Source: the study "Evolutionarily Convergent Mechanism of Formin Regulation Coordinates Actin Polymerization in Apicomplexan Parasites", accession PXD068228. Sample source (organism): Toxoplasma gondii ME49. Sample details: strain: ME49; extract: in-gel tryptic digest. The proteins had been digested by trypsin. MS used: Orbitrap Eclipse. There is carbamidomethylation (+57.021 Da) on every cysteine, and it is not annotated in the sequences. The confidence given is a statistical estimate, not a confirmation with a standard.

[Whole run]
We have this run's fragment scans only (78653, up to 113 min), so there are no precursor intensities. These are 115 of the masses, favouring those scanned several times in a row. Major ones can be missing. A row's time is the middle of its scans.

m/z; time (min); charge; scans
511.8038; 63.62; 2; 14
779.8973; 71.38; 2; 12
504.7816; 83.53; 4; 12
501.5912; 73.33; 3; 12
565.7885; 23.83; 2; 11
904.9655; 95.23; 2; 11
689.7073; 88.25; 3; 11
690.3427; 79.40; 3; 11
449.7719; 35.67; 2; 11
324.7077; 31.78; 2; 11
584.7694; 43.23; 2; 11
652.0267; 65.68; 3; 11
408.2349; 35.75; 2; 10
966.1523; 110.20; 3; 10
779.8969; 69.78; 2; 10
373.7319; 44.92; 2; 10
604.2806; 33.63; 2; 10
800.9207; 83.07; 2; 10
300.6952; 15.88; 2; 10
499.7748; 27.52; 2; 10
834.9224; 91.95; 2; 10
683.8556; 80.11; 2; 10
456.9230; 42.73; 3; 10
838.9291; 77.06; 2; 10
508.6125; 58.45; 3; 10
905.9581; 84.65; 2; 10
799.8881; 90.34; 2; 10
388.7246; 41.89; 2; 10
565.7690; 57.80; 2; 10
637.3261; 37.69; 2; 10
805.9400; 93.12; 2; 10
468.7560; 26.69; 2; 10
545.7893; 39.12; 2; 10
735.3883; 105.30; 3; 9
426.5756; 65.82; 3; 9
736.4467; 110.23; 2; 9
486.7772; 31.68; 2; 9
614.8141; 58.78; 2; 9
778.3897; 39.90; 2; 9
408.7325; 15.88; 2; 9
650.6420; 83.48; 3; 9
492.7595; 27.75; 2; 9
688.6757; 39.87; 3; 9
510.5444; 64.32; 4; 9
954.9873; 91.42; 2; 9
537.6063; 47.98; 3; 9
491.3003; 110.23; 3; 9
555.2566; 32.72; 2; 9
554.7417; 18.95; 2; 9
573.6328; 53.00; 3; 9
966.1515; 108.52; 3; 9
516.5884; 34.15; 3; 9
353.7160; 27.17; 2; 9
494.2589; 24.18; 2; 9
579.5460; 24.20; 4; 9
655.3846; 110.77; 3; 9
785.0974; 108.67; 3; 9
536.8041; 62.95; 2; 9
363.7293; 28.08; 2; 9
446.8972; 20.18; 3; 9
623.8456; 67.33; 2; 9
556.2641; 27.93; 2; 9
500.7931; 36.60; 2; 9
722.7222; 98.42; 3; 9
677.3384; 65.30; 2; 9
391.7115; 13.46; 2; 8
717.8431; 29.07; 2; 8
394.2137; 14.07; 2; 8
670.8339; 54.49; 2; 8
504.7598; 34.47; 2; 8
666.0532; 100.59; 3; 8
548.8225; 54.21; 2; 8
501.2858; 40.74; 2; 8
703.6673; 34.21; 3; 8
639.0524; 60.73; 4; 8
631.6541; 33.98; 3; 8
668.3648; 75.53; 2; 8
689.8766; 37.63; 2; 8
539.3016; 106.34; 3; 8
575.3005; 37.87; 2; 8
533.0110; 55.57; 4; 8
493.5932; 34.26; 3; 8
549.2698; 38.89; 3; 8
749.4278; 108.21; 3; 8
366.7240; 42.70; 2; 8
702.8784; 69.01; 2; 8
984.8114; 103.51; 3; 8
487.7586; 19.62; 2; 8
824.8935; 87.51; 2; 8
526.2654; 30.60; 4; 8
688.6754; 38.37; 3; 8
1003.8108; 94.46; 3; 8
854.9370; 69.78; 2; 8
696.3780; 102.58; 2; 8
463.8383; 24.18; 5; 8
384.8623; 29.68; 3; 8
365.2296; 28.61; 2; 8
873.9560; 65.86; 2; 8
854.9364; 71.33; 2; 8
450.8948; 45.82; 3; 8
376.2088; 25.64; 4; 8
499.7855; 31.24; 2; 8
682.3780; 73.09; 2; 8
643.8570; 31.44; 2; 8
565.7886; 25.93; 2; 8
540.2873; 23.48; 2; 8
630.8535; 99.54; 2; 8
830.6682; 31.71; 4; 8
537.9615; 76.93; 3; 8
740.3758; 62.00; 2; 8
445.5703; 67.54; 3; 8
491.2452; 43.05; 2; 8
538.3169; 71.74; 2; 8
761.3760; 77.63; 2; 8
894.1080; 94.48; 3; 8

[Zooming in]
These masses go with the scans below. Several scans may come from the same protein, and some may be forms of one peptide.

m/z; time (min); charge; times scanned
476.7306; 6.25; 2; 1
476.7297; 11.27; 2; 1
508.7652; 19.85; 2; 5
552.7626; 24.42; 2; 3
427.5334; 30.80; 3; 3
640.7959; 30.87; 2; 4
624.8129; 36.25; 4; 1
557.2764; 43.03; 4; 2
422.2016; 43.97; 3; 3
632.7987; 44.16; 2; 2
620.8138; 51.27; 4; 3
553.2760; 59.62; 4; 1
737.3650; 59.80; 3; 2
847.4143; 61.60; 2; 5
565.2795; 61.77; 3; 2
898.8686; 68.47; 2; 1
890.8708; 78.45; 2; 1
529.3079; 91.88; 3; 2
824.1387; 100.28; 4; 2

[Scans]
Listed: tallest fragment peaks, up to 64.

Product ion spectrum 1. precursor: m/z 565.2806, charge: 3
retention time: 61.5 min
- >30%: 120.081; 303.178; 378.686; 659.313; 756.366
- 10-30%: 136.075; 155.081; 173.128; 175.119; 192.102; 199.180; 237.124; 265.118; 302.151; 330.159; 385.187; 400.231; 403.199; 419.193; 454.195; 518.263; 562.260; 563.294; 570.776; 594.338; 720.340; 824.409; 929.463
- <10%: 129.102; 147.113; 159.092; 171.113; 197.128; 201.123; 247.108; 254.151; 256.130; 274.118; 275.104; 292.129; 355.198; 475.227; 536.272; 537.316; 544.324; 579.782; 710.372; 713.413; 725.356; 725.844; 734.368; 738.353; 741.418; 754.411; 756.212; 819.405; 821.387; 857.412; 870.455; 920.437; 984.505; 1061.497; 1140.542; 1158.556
Likeliest peptide: YTATVPGFTPPSGDQR 0.99
Ions assigned: 120.081: Imm-F, 136.075: Imm-Y, 155.081: int. PG, 173.128: int. TV-CO, 175.119: y1, 197.128: int. VP, 201.123: int. TV, 237.124: a2, 247.108: b2-H2O, 254.151: int. VPG, 265.118: b2, 302.151: int. PGF, 303.178: y2, 330.159: y6^2+, 355.198: int. TVPG, 378.686: y7^2+, 403.199: int. PGFT, 419.193: b4-H2O, 454.195: int. PPSGD, 475.227: y4, 518.263: b5-H2O, 536.272: b5, 562.260: y5, 570.776: y11-H2O^2+, 579.782: y11^2+, 659.313: y6, 738.353: y7-H2O, 756.366: y7, 819.405: b8-H2O, 857.412: y8, 1061.497: y10, 1140.542: y11-H2O, 1158.556: y11

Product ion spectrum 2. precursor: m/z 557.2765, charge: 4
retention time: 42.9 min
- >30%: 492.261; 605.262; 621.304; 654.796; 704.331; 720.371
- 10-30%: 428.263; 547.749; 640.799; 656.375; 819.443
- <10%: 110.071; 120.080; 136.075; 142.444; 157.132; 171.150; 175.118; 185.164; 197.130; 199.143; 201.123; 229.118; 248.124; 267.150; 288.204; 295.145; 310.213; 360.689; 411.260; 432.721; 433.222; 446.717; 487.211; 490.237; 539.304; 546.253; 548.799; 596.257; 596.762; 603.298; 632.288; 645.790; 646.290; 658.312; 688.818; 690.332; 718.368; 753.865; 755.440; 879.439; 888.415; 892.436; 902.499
Likeliest peptide: RPTSESPHSDDVVVVEGM(+15.99)LR 0.99
Ions assigned: 110.071: Imm-H, 171.150: int. VV-CO, 175.118: y1, 199.143: int. VV, 201.123: int. VE-CO, 229.118: int. VE, 288.204: y2, 360.689: y6^2+, 428.263: y4-CH4SO, 446.717: b8^2+, 490.237: b9^2+, 492.261: y4, 547.749: b10^2+, 596.257: b11-H2O^2+, 596.762: b11-H2O^2+ isotope, 603.298: y5-H2O, 605.262: b11^2+, 621.304: y5, 645.790: b12-H2O^2+, 646.290: b12-H2O^2+ isotope, 654.796: b12^2+, 656.375: y6-CH4SO, 658.312: b6, 704.331: b13^2+, 720.371: y6, 753.865: b14^2+, 755.440: y7-CH4SO, 819.443: y7, 892.436: b8

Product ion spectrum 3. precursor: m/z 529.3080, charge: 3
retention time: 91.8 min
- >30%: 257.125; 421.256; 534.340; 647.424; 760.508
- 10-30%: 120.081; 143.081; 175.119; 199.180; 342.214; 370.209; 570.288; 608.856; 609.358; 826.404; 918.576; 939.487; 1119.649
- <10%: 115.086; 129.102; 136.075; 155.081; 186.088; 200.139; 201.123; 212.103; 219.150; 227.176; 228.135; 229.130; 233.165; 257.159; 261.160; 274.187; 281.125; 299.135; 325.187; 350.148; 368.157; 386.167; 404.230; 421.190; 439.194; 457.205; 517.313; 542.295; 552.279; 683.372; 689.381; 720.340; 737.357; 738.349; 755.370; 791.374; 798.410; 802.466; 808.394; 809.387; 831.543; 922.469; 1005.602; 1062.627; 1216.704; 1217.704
Likeliest peptide: AANLPGGSSALIIFVR 0.99
Ions assigned: 115.086: a2, 120.081: Imm-F, 143.081: b2, 155.081: int. PG, 175.119: y1, 186.088: int. AN, 199.180: int. LI-CO, 200.139: int. NL-CO, 212.103: int. PGG, 227.176: int. LI, 228.135: int. NL, 229.130: a3, 233.165: int. IF-CO, 257.125: b3, 257.159: y2-NH3, 261.160: int. IF, 274.187: y2, 299.135: int. PGGS, 325.187: int. NLP, 342.214: a4, 370.209: b4, 386.167: int. PGGSS, 404.230: y3-NH3, 421.256: y3, 457.205: int. PGGSSA, 517.313: y4-NH3, 534.340: y4, 608.856: y12^2+, 609.358: y12^2+ isotope, 647.424: y5, 737.357: b9-H2O, 738.349: b9-NH3, 755.370: b9, 760.508: y6, 798.410: a10, 808.394: b10-H2O, 826.404: b10, 831.543: y7, 918.576: y8, 922.469: b11-NH3, 939.487: b11, 1005.602: y9, 1062.627: y10, 1119.649: y11, 1216.704: y12, 1217.704: y12 isotope

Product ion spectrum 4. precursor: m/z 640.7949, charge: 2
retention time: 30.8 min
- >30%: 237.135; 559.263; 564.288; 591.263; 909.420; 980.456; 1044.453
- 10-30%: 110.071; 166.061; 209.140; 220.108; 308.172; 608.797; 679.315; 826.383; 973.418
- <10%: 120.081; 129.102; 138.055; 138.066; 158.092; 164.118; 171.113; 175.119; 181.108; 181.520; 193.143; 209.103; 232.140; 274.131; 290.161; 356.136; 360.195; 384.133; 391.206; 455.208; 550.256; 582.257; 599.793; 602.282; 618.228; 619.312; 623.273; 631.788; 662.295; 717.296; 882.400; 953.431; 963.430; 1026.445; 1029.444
Likeliest peptide: VHAM(+15.99)FDGFQGR 0.99
Ions assigned: 110.071: Imm-H, 120.081: Imm-F, 158.092: y1-NH3, 175.119: y1, 181.108: int. HA-CO, 209.103: int. HA, 209.140: a2, 232.140: y2, 237.135: b2, 274.131: y5-NH3^2+, 290.161: b3-H2O, 308.172: b3, 356.136: int. HAM(+15.99), 360.195: y3, 391.206: b4-CH4SO, 455.208: b4, 559.263: y10-CH4SO^2+, 564.288: y5, 582.257: y10-H2O^2+, 591.263: y10^2+, 608.797: precursor-CH4SO^2+, 631.788: precursor-H2O^2+, 662.295: y6-NH3, 679.315: y6, 717.296: b6, 826.383: y7, 909.420: y8-CH4SO, 973.418: y8, 980.456: y9-CH4SO, 1026.445: y9-H2O, 1044.453: y9

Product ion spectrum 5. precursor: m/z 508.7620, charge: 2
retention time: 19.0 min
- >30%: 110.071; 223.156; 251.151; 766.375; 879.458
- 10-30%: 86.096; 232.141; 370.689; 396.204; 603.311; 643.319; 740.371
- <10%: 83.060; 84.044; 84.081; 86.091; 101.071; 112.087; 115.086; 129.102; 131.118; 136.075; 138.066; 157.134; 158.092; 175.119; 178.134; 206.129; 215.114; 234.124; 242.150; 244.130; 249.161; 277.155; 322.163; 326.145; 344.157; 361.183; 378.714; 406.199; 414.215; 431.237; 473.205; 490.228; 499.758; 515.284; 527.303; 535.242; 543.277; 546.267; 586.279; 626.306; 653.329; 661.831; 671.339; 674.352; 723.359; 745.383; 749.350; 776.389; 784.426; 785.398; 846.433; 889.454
Likeliest peptide: HLYIEEGR 0.99
Ions assigned: 84.044: Imm-E-H2O, 86.096: Imm-L/I, 110.071: Imm-H, 112.087: Imm-R-NH3, 136.075: Imm-Y, 158.092: y1-NH3, 175.119: y1, 215.114: y2-NH3, 223.156: a2, 232.141: y2, 249.161: int. LY-CO, 251.151: b2, 277.155: int. LY, 344.157: y3-NH3, 361.183: y3, 396.204: b3-H2O, 406.199: int. YIE, 414.215: b3, 473.205: y4-NH3, 490.228: y4, 499.758: precursor-H2O^2+, 527.303: b4, 535.242: int. YIEE, 586.279: y5-NH3, 603.311: y5, 749.350: y6-NH3, 766.375: y6, 879.458: y7

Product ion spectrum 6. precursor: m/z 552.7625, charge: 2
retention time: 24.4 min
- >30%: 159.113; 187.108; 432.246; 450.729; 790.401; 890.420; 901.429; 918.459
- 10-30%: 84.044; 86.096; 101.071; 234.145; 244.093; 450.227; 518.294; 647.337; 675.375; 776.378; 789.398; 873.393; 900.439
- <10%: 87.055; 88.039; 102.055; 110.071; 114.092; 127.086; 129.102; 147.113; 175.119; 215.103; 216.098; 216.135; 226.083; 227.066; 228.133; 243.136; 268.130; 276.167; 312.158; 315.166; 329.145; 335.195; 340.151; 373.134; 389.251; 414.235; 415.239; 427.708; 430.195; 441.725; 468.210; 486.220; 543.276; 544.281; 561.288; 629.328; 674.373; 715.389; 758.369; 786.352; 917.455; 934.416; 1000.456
Likeliest peptide: DVNEEEITR 0.99
Ions assigned: 84.044: Imm-E-H2O, 86.096: Imm-L/I, 87.055: Imm-N, 88.039: a1, 102.055: Imm-E, 175.119: y1, 187.108: a2, 215.103: b2, 276.167: y2, 315.166: y5-H2O^2+, 329.145: b3, 373.134: int. NEE, 389.251: y3, 518.294: y4, 629.328: y5-H2O, 647.337: y5, 758.369: y6-H2O, 776.378: y6, 873.393: y7-NH3, 890.420: y7
Likely co-fragmented peptide: SVQDLEPTSK, 2+, precursor 552.28. Ions: 147.113: y1, 234.145: y2, 335.195: y3, 430.195: b4, 432.246: y4, 543.276: b5, 561.288: y5, 674.373: y6, 789.398: y7, 917.455: y8

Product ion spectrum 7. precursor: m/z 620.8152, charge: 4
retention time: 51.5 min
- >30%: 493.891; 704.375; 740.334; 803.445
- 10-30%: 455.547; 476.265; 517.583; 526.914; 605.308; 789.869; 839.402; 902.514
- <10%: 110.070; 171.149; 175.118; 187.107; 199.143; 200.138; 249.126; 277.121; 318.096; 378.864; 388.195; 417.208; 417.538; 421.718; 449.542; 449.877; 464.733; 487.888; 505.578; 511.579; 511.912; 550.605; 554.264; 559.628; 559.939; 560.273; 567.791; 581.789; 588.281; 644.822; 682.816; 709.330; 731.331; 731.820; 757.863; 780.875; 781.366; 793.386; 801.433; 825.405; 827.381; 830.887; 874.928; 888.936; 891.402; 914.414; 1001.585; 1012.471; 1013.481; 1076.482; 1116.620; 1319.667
Likeliest peptide: NRRPTSESPHSDDVVVVEGMLR 0.99
Ions assigned: 110.070: Imm-H, 171.149: int. VV-CO, 175.118: y1, 199.143: int. VV, 318.096: int. SDD, 388.195: b10^3+, 417.208: b11^3+, 455.547: b12^3+, 464.733: b8^2+, 476.265: y4, 493.891: b13^3+, 526.914: b14^3+, 559.939: b15^3+, 560.273: b15^3+ isotope, 581.789: b10^2+, 588.281: y5-NH3, 605.308: y5, 682.816: b12^2+, 704.375: y6, 731.331: b13-H2O^2+, 731.820: b13-NH3^2+, 740.334: b13^2+, 789.869: b14^2+, 803.445: y7, 830.887: b15-NH3^2+, 839.402: b15^2+, 888.936: b16^2+, 902.514: y8, 1001.585: y9, 1116.620: y10

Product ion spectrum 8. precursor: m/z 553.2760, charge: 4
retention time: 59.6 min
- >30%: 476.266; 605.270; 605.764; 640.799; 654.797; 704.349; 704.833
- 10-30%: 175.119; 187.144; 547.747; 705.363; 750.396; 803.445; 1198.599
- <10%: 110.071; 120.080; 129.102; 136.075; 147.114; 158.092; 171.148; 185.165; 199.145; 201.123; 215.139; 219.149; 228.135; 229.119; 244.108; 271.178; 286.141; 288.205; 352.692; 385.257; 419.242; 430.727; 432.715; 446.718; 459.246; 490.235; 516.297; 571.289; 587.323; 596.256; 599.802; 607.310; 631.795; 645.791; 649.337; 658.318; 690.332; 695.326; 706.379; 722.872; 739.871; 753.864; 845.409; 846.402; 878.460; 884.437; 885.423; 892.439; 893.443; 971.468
Compared with scan 2, this peptide measures about 16.00 Da lighter. Recurring here: that scan's b8, b8^2+, b9^2+, b10^2+, b12^2+, b14^2+, y1 and y2. Moved by the same mass, divided by the ion's charge: scan 2's y4 to 476.266, y6^2+ to 352.692, y7 to 803.445.
Likeliest peptide: RPTSESPHSDDVVVVEGMLR 0.99
Ions assigned: 110.071: Imm-H, 158.092: y1-NH3, 171.148: int. VV-CO, 175.119: y1, 199.145: int. VV, 201.123: int. VE-CO, 229.119: int. VE, 271.178: y2-NH3, 286.141: int. PTS, 288.205: y2, 352.692: y6^2+, 419.242: y3, 446.718: b8^2+, 459.246: y4-NH3, 476.266: y4, 490.235: b9^2+, 547.747: b10^2+, 571.289: b5, 596.256: b11-H2O^2+, 607.310: y11-H2O^2+, 645.791: b12-H2O^2+, 654.797: b12^2+, 658.318: b6, 695.326: b13-H2O^2+, 753.864: b14^2+, 803.445: y7, 892.439: b8, 893.443: b8 isotope

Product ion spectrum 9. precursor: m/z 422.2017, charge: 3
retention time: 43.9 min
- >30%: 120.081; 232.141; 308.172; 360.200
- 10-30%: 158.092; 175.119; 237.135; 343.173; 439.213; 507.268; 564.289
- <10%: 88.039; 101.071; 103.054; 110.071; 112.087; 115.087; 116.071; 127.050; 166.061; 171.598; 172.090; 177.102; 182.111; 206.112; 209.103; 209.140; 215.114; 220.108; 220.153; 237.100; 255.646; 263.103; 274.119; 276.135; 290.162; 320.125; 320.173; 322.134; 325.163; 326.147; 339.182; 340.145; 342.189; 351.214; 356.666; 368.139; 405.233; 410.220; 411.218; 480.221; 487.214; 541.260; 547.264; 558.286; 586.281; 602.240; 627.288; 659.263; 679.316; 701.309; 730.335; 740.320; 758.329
Relative to scan 4, the neutral mass is about 15.99 Da lighter. The peaks in common include that scan's b2, b3, y1, y2, y3, y5 and y6. Moved by the same mass: scan 4's b4 to 439.213, b6 to 701.309.
Likeliest peptide: VHAMFDGFQGR 0.99
Ions assigned: 88.039: Imm-D, 101.071: Imm-Q, 110.071: Imm-H, 112.087: Imm-R-NH3, 120.081: Imm-F, 158.092: y1-NH3, 172.090: y3-NH3^2+, 175.119: y1, 209.103: int. HA, 209.140: a2, 215.114: y2-NH3, 220.108: b4^2+, 232.141: y2, 237.135: b2, 263.103: int. FD, 276.135: int. FQ, 290.162: b3-H2O, 308.172: b3, 320.125: int. FDG, 340.145: int. HAM, 342.189: y3-H2O, 343.173: y3-NH3, 360.200: y3, 411.218: a4, 439.213: b4, 487.214: int. HAMF, 507.268: y4, 547.264: y5-NH3, 558.286: a5, 564.289: y5, 586.281: b5, 679.316: y6, 701.309: b6, 730.335: a7, 740.320: b7-H2O, 758.329: b7

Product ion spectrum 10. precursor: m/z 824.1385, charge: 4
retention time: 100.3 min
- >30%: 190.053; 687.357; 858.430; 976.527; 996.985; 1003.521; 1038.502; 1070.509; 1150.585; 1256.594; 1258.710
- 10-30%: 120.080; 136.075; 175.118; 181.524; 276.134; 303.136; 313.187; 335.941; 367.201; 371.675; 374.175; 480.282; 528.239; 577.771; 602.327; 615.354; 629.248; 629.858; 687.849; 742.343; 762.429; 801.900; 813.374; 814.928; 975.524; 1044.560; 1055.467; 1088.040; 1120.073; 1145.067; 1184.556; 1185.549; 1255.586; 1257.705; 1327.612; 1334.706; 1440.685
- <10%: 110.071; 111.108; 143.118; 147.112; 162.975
Likeliest peptide: HSAM(+15.99)WLAQNVM(+15.99)NYLNDLRDVNEEEITR 0.90
Ions assigned: 110.071: Imm-H, 136.075: Imm-Y, 175.118: y1, 313.187: int. LAQ, 371.675: b6^2+, 528.239: b9^2+, 577.771: b10^2+, 629.248: b5, 687.357: y11^2+, 742.343: b6, 801.900: y13^2+, 813.374: b7, 858.430: y14^2+, 996.985: y16^2+, 1038.502: y17-CH4SO^2+, 1055.467: b9, 1070.509: y17^2+

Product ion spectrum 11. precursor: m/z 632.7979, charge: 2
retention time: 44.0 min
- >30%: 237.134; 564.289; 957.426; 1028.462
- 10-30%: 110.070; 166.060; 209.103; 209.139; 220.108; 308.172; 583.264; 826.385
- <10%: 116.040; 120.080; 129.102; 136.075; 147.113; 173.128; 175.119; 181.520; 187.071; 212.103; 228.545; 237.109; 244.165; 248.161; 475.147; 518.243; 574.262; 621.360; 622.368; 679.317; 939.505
The same neutral mass as scan 9, at another charge and at about the same time. Shared peaks include scan 9's b2, b3, y1, y5 and y6.
Likeliest peptide: VHAMFDGFQGR 0.99
Ions assigned: 110.070: Imm-H, 120.080: Imm-F, 175.119: y1, 209.103: int. HA, 209.139: a2, 237.134: b2, 308.172: b3, 564.289: y5, 574.262: y10-H2O^2+, 583.264: y10^2+, 679.317: y6, 826.385: y7, 957.426: y8, 1028.462: y9

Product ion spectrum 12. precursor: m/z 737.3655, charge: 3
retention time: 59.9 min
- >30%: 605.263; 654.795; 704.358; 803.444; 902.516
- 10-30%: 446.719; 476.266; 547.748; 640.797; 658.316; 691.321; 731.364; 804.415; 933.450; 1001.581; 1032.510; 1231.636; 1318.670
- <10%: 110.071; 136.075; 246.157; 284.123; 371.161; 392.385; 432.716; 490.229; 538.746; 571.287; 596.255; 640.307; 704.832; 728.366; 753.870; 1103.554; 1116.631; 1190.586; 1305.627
Same neutral mass as scan 8, in a different charge state and at about the same time. The peaks in common include scan 8's b6, b8^2+, b9^2+, b10^2+, b12^2+, b14^2+, y4 and y7.
Likeliest peptide: RPTSESPHSDDVVVVEGMLR 0.99
Ions assigned: 110.071: Imm-H, 446.719: b8^2+, 476.266: y4, 490.229: b9^2+, 538.746: b10-H2O^2+, 547.748: b10^2+, 571.287: b5, 596.255: b11-H2O^2+, 605.263: b11^2+, 640.307: b6-H2O, 654.795: b12^2+, 658.316: b6, 728.366: y13^2+, 731.364: precursor-H2O^3+, 753.870: b14^2+, 803.444: y7, 902.516: y8, 1001.581: y9, 1231.636: y11, 1318.670: y12

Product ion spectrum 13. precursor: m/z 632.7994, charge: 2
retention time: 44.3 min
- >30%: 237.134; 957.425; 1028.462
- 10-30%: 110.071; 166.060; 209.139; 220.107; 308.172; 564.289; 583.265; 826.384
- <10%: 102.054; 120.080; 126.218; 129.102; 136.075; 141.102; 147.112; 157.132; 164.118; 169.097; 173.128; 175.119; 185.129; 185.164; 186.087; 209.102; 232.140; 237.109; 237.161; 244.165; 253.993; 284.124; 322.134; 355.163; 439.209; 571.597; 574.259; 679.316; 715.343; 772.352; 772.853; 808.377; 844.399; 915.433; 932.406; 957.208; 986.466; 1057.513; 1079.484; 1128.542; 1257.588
The same neutral mass as scan 9, at another charge and at about the same time. Shared peaks include scan 9's b2, b3, b4, y1, y2, y5 and y6.
Likeliest peptide: VHAMFDGFQGR 0.99
Ions assigned: 110.071: Imm-H, 120.080: Imm-F, 175.119: y1, 186.087: int. QG, 209.102: int. HA, 209.139: a2, 232.140: y2, 237.134: b2, 308.172: b3, 439.209: b4, 564.289: y5, 574.259: y10-H2O^2+, 583.265: y10^2+, 679.316: y6, 808.377: y7-H2O, 826.384: y7, 957.425: y8, 1028.462: y9
Likely co-fragmented peptide: LAPADATEAAAAENHGYPK, 3+, precursor 632.97. Ions: 147.112: y1, 185.129: b2, 244.165: y2, 844.399: y7, 915.433: y8, 986.466: y9, 1057.513: y10, 1128.542: y11, 1257.588: y12

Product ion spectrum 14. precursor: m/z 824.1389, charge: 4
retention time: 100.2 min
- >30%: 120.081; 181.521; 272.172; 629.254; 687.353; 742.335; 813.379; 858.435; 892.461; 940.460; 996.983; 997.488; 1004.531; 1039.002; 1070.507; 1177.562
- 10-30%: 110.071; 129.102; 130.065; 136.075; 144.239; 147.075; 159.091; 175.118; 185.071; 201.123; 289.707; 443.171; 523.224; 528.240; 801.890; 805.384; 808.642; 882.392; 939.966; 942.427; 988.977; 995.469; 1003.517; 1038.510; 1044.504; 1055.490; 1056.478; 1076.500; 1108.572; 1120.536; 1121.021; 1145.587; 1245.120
The same precursor as scan 10 and at about the same time. Recurring here: scan 10's b9, b9^2+, y1, y11^2+, y13^2+, y14^2+, y16^2+ and y17^2+.
Likeliest peptide: HSAM(+15.99)WLAQNVM(+15.99)NYLNDLRDVNEEEITR 0.90
Ions assigned: 110.071: Imm-H, 136.075: Imm-Y, 159.091: Imm-W, 175.118: y1, 443.171: b4, 528.240: b9^2+, 629.254: b5, 687.353: y11^2+, 742.335: b6, 801.890: y13^2+, 813.379: b7, 858.435: y14^2+, 939.966: y15^2+, 940.460: y15^2+ isotope, 996.983: y16^2+, 997.488: y16^2+ isotope, 1038.510: y17-CH4SO^2+, 1055.490: b9, 1070.507: y17^2+

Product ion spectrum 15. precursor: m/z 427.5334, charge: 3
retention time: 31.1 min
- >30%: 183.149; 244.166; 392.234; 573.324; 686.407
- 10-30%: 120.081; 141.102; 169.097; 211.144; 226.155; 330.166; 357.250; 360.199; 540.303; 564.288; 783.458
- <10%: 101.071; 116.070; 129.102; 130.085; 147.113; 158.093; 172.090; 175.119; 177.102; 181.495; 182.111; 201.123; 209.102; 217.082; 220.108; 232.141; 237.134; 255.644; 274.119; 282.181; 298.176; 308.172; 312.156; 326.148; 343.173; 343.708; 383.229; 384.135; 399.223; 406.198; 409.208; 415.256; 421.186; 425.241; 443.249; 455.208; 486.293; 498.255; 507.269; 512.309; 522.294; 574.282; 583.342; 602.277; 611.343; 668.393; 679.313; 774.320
Same neutral mass as scan 4, at another charge and at about the same time. The peaks in common include that scan's b2, b3, b4, y1, y2, y3, y5 and y6.
Likeliest peptide: VHAM(+15.99)FDGFQGR 0.90
Ions assigned: 101.071: Imm-Q, 120.081: Imm-F, 158.093: y1-NH3, 172.090: y3-NH3^2+, 175.119: y1, 232.141: y2, 237.134: b2, 308.172: b3, 343.173: y3-NH3, 360.199: y3, 406.198: precursor-CH4SO^3+, 455.208: b4, 507.269: y4, 564.288: y5, 574.282: a5, 602.277: b5, 679.313: y6, 774.320: b7
Likely co-fragmented peptide: APISELPK, 2+, precursor 427.75. Ions: 147.113: y1, 169.097: b2, 244.166: y2, 282.181: b3, 357.250: y3, 486.293: y4, 498.255: b5, 573.324: y5, 611.343: b6, 686.407: y6, 783.458: y7

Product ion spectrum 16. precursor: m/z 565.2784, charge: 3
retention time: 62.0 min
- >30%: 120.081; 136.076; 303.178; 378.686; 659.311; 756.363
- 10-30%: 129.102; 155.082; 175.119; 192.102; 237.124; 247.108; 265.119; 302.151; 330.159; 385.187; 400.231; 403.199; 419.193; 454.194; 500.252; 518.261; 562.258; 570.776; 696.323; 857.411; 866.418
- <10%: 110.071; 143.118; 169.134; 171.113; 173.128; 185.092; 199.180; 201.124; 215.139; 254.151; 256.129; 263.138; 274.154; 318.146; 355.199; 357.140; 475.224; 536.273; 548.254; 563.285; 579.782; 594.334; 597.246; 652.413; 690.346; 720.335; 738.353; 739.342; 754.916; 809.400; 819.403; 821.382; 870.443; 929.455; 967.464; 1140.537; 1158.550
The same precursor as scan 1. Recurring here: scan 1's y5, y6, y6^2+, y7, y7^2+, y8, y11 and y11^2+.
Likeliest peptide: YTATVPGFTPPSGDQR 0.99
Ions assigned: 120.081: Imm-F, 136.076: Imm-Y, 155.082: int. PG, 173.128: int. TV-CO, 175.119: y1, 185.092: int. PS, 201.124: int. TV, 237.124: a2, 247.108: b2-H2O, 254.151: int. VPG, 265.119: b2, 302.151: int. PGF, 303.178: y2, 318.146: b3-H2O, 330.159: y6^2+, 355.199: int. TVPG, 357.140: int. PSGD, 378.686: y7^2+, 403.199: int. PGFT, 419.193: b4-H2O, 454.194: int. PPSGD, 475.224: y4, 500.252: int. PGFTP, 518.261: b5-H2O, 536.273: b5, 562.258: y5, 570.776: y11-H2O^2+, 579.782: y11^2+, 659.311: y6, 690.346: b7, 738.353: y7-H2O, 739.342: y7-NH3, 756.363: y7, 819.403: b8-H2O, 857.411: y8, 1140.537: y11-H2O, 1158.550: y11

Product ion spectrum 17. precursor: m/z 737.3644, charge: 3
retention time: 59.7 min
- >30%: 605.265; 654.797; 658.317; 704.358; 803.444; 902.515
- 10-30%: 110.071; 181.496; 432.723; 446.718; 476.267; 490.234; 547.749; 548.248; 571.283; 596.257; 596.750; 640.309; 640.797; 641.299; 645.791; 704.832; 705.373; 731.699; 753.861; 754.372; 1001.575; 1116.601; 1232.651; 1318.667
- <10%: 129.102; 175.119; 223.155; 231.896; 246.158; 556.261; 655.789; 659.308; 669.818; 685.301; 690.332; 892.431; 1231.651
The same precursor as scan 12 and at about the same time. Shared peaks include scan 12's b12^2+, b14^2+, y4, y7, y8, y9, y11 and y12.
Likeliest peptide: RPTSESPHSDDVVVVEGMLR 0.99
Ions assigned: 110.071: Imm-H, 175.119: y1, 446.718: b8^2+, 476.267: y4, 490.234: b9^2+, 547.749: b10^2+, 571.283: b5, 596.257: b11-H2O^2+, 596.750: b11-NH3^2+, 605.265: b11^2+, 640.309: b6-H2O, 641.299: b6-NH3, 645.791: b12-H2O^2+, 654.797: b12^2+, 658.317: b6, 731.699: precursor-NH3^3+, 753.861: b14^2+, 803.444: y7, 892.431: b8, 902.515: y8, 1001.575: y9, 1116.601: y10, 1231.651: y11, 1318.667: y12

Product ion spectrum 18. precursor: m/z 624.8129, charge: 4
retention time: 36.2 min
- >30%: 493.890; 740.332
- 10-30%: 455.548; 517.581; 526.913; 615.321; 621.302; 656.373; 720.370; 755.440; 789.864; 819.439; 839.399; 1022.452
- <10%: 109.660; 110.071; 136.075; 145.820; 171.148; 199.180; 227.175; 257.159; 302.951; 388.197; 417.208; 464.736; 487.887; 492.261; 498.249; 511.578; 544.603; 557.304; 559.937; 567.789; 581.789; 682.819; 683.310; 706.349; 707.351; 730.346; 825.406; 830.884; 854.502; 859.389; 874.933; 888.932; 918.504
Compared with scan 7, the neutral mass is about 15.99 Da heavier. Recurring here: scan 7's b12^3+, b13^2+, b13^3+, b14^2+, b14^3+, b15^2+, b15^3+ and b16^2+. Moved by the same mass: scan 7's y4 to 492.261, y5 to 621.302, y6 to 720.370, y7 to 819.439, y8 to 918.504.
Likeliest peptide: NRRPTSESPHSDDVVVVEGM(+15.99)LR 0.90
Ions assigned: 110.071: Imm-H, 388.197: b10^3+, 417.208: b11^3+, 455.548: b12^3+, 464.736: b8^2+, 492.261: y4, 493.890: b13^3+, 526.913: b14^3+, 557.304: y5-CH4SO, 559.937: b15^3+, 581.789: b10^2+, 621.302: y5, 656.373: y6-CH4SO, 682.819: b12^2+, 720.370: y6, 740.332: b13^2+, 755.440: y7-CH4SO, 789.864: b14^2+, 819.439: y7, 830.884: b15-NH3^2+, 839.399: b15^2+, 888.932: b16^2+, 918.504: y8

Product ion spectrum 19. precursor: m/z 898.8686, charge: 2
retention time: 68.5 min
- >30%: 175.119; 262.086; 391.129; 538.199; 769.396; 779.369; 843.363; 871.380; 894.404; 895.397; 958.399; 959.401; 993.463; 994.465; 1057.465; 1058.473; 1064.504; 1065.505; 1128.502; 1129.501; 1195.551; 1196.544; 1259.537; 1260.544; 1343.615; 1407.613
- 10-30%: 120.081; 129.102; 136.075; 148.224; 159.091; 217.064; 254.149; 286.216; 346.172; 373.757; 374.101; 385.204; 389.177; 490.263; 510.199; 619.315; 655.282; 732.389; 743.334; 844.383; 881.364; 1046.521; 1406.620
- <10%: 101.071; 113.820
Likeliest peptide: M(+15.99)NEFMAVDTSGEFM(+15.99)R 0.99
Ions assigned: 120.081: Imm-F, 175.119: y1, 262.086: b2, 374.101: b3-NH3, 391.129: b3, 510.199: a4, 538.199: b4, 655.282: y5, 779.369: y7-CH4SO, 843.363: y7, 958.399: y8, 959.401: y8 isotope, 993.463: y9-CH4SO, 994.465: y9-CH4SO isotope, 1057.465: y9, 1058.473: y9 isotope, 1064.504: y10-CH4SO, 1128.502: y10, 1259.537: y11, 1406.620: y12, 1407.613: y12 isotope

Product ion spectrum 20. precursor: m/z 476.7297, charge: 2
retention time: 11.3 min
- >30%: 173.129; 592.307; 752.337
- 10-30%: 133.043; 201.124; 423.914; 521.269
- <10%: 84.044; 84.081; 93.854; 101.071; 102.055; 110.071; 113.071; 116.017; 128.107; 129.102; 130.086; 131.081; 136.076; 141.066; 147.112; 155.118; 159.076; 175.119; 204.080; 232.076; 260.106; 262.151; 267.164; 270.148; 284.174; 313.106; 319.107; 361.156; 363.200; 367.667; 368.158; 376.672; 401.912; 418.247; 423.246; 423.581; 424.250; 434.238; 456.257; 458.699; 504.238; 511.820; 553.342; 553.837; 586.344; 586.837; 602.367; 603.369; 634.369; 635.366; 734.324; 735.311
Likeliest peptide: TVCASATSR 0.99
Ions assigned: 131.081: int. AS-CO, 133.043: Imm-C(cam), 141.066: int. AS-H2O, 159.076: int. AS, 173.129: a2, 175.119: y1, 201.124: b2, 204.080: int. CA-CO, 232.076: int. CA, 260.106: int. VC, 262.151: y2, 319.107: int. CAS, 361.156: b3, 363.200: y3, 367.667: y7-H2O^2+, 368.158: y7-NH3^2+, 376.672: y7^2+, 434.238: y4, 504.238: y5-NH3, 521.269: y5, 592.307: y6, 734.324: y7-H2O, 735.311: y7-NH3, 752.337: y7

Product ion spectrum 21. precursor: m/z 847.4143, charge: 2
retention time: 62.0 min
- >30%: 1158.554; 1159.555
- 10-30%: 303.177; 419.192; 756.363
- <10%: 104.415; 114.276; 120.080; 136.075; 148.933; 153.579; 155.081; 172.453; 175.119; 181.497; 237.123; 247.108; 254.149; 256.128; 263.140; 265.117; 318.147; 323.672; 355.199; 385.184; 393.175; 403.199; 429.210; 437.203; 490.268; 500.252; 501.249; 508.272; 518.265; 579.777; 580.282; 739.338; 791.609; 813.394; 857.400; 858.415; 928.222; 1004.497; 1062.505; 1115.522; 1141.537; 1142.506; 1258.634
Same neutral mass as scan 16, in a different charge state and at about the same time. The peaks in common include scan 16's b2, y1, y2, y7, y8, y11 and y11^2+.
Likeliest peptide: YTATVPGFTPPSGDQR 0.99
Ions assigned: 120.080: Imm-F, 136.075: Imm-Y, 155.081: int. PG, 175.119: y1, 237.123: a2, 247.108: b2-H2O, 254.149: int. VPG, 265.117: b2, 303.177: y2, 318.147: b3-H2O, 355.199: int. TVPG, 403.199: int. PGFT, 419.192: b4-H2O, 429.210: y8^2+, 437.203: b4, 500.252: int. PGFTP, 518.265: b5-H2O, 579.777: y11^2+, 739.338: y7-NH3, 756.363: y7, 857.400: y8, 1141.537: y11-NH3, 1158.554: y11

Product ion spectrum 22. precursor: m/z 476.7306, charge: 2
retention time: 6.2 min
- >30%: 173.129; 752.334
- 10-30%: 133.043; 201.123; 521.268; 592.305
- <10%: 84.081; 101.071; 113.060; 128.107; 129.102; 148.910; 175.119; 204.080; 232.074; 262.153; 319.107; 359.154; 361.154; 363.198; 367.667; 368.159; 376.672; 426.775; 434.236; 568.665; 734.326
The same precursor as scan 20, but 5 min earlier. Recurring here: scan 20's y1, y2, y3, y4, y5, y6, y7 and y7^2+.
Likeliest peptide: TVCASATSR 0.99
Ions assigned: 133.043: Imm-C(cam), 173.129: a2, 175.119: y1, 201.123: b2, 204.080: int. CA-CO, 232.074: int. CA, 262.153: y2, 319.107: int. CAS, 361.154: b3, 363.198: y3, 367.667: y7-H2O^2+, 368.159: y7-NH3^2+, 376.672: y7^2+, 434.236: y4, 521.268: y5, 592.305: y6, 734.326: y7-H2O, 752.334: y7

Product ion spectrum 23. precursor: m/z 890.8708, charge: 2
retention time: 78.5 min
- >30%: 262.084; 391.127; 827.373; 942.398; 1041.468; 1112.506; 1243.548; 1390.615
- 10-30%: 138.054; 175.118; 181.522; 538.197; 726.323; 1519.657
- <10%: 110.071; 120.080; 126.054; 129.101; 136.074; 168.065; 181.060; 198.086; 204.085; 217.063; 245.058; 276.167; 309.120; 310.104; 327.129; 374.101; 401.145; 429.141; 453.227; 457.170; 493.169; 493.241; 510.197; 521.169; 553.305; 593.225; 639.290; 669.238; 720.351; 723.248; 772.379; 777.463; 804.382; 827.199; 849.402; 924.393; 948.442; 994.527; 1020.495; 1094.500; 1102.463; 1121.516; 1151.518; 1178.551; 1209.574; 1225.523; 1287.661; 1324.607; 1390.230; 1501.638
Against scan 19, the neutral mass is about 16.00 Da lighter. Recurring here: that scan's b2, b3, b4 and y1. Moved by the same mass: that scan's y5 to 639.290, y7 to 827.373, y8 to 942.398, y9 to 1041.468, y10 to 1112.506.
Likeliest peptide: M(+15.99)NEFMAVDTSGEFMR 0.99
Ions assigned: 120.080: Imm-F, 175.118: y1, 198.086: b2-CH4SO, 245.058: b2-NH3, 262.084: b2, 327.129: b3-CH4SO, 374.101: b3-NH3, 391.127: b3, 453.227: y3, 521.169: b4-NH3, 538.197: b4, 639.290: y5, 669.238: b5, 723.248: b6-NH3, 726.323: y6, 827.373: y7, 924.393: y8-H2O, 942.398: y8, 1041.468: y9, 1094.500: y10-H2O, 1112.506: y10, 1225.523: y11-H2O, 1243.548: y11, 1390.615: y12, 1501.638: y13-H2O, 1519.657: y13

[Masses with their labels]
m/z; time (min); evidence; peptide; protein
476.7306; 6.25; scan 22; TVCASATSR; PP2CHN
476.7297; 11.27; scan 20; TVCASATSR; PP2CHN
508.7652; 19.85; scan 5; HLYIEEGR; PP2CHN
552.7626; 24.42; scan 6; DVNEEEITR; PP2CHN
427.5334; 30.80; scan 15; VHAM(+15.99)FDGFQGR; PP2CHN
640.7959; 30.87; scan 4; VHAM(+15.99)FDGFQGR; PP2CHN
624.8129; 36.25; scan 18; NRRPTSESPHSDDVVVVEGM(+15.99)LR; PP2CHN
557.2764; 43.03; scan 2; RPTSESPHSDDVVVVEGM(+15.99)LR; PP2CHN
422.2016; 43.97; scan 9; VHAMFDGFQGR; PP2CHN
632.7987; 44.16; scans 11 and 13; VHAMFDGFQGR; PP2CHN
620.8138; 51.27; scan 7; NRRPTSESPHSDDVVVVEGMLR; PP2CHN
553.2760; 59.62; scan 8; RPTSESPHSDDVVVVEGMLR; PP2CHN
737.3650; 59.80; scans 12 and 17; RPTSESPHSDDVVVVEGMLR; PP2CHN
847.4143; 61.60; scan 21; YTATVPGFTPPSGDQR; PP2CHN
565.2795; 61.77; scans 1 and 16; YTATVPGFTPPSGDQR; PP2CHN
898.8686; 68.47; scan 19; M(+15.99)NEFMAVDTSGEFM(+15.99)R; PP2CHN
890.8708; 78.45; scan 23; M(+15.99)NEFMAVDTSGEFMR; PP2CHN
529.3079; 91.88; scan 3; AANLPGGSSALIIFVR; PP2CHN
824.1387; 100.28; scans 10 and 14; HSAM(+15.99)WLAQNVM(+15.99)NYLNDLRDVNEEEITR; PP2CHN

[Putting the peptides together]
- Scans 1, 2, 3, 4, 5, 6, 7, 8, 9, 10, 11, 12, 13, 14, 15, 16, 17, 18, 19, 20, 21, 22 and 23: 10 peptides of protein-serine/threonine phosphatase (PP2CHN, S8F9U5). These scans cover residues 83-152, 159-196 and 207-222 of its 479 residues.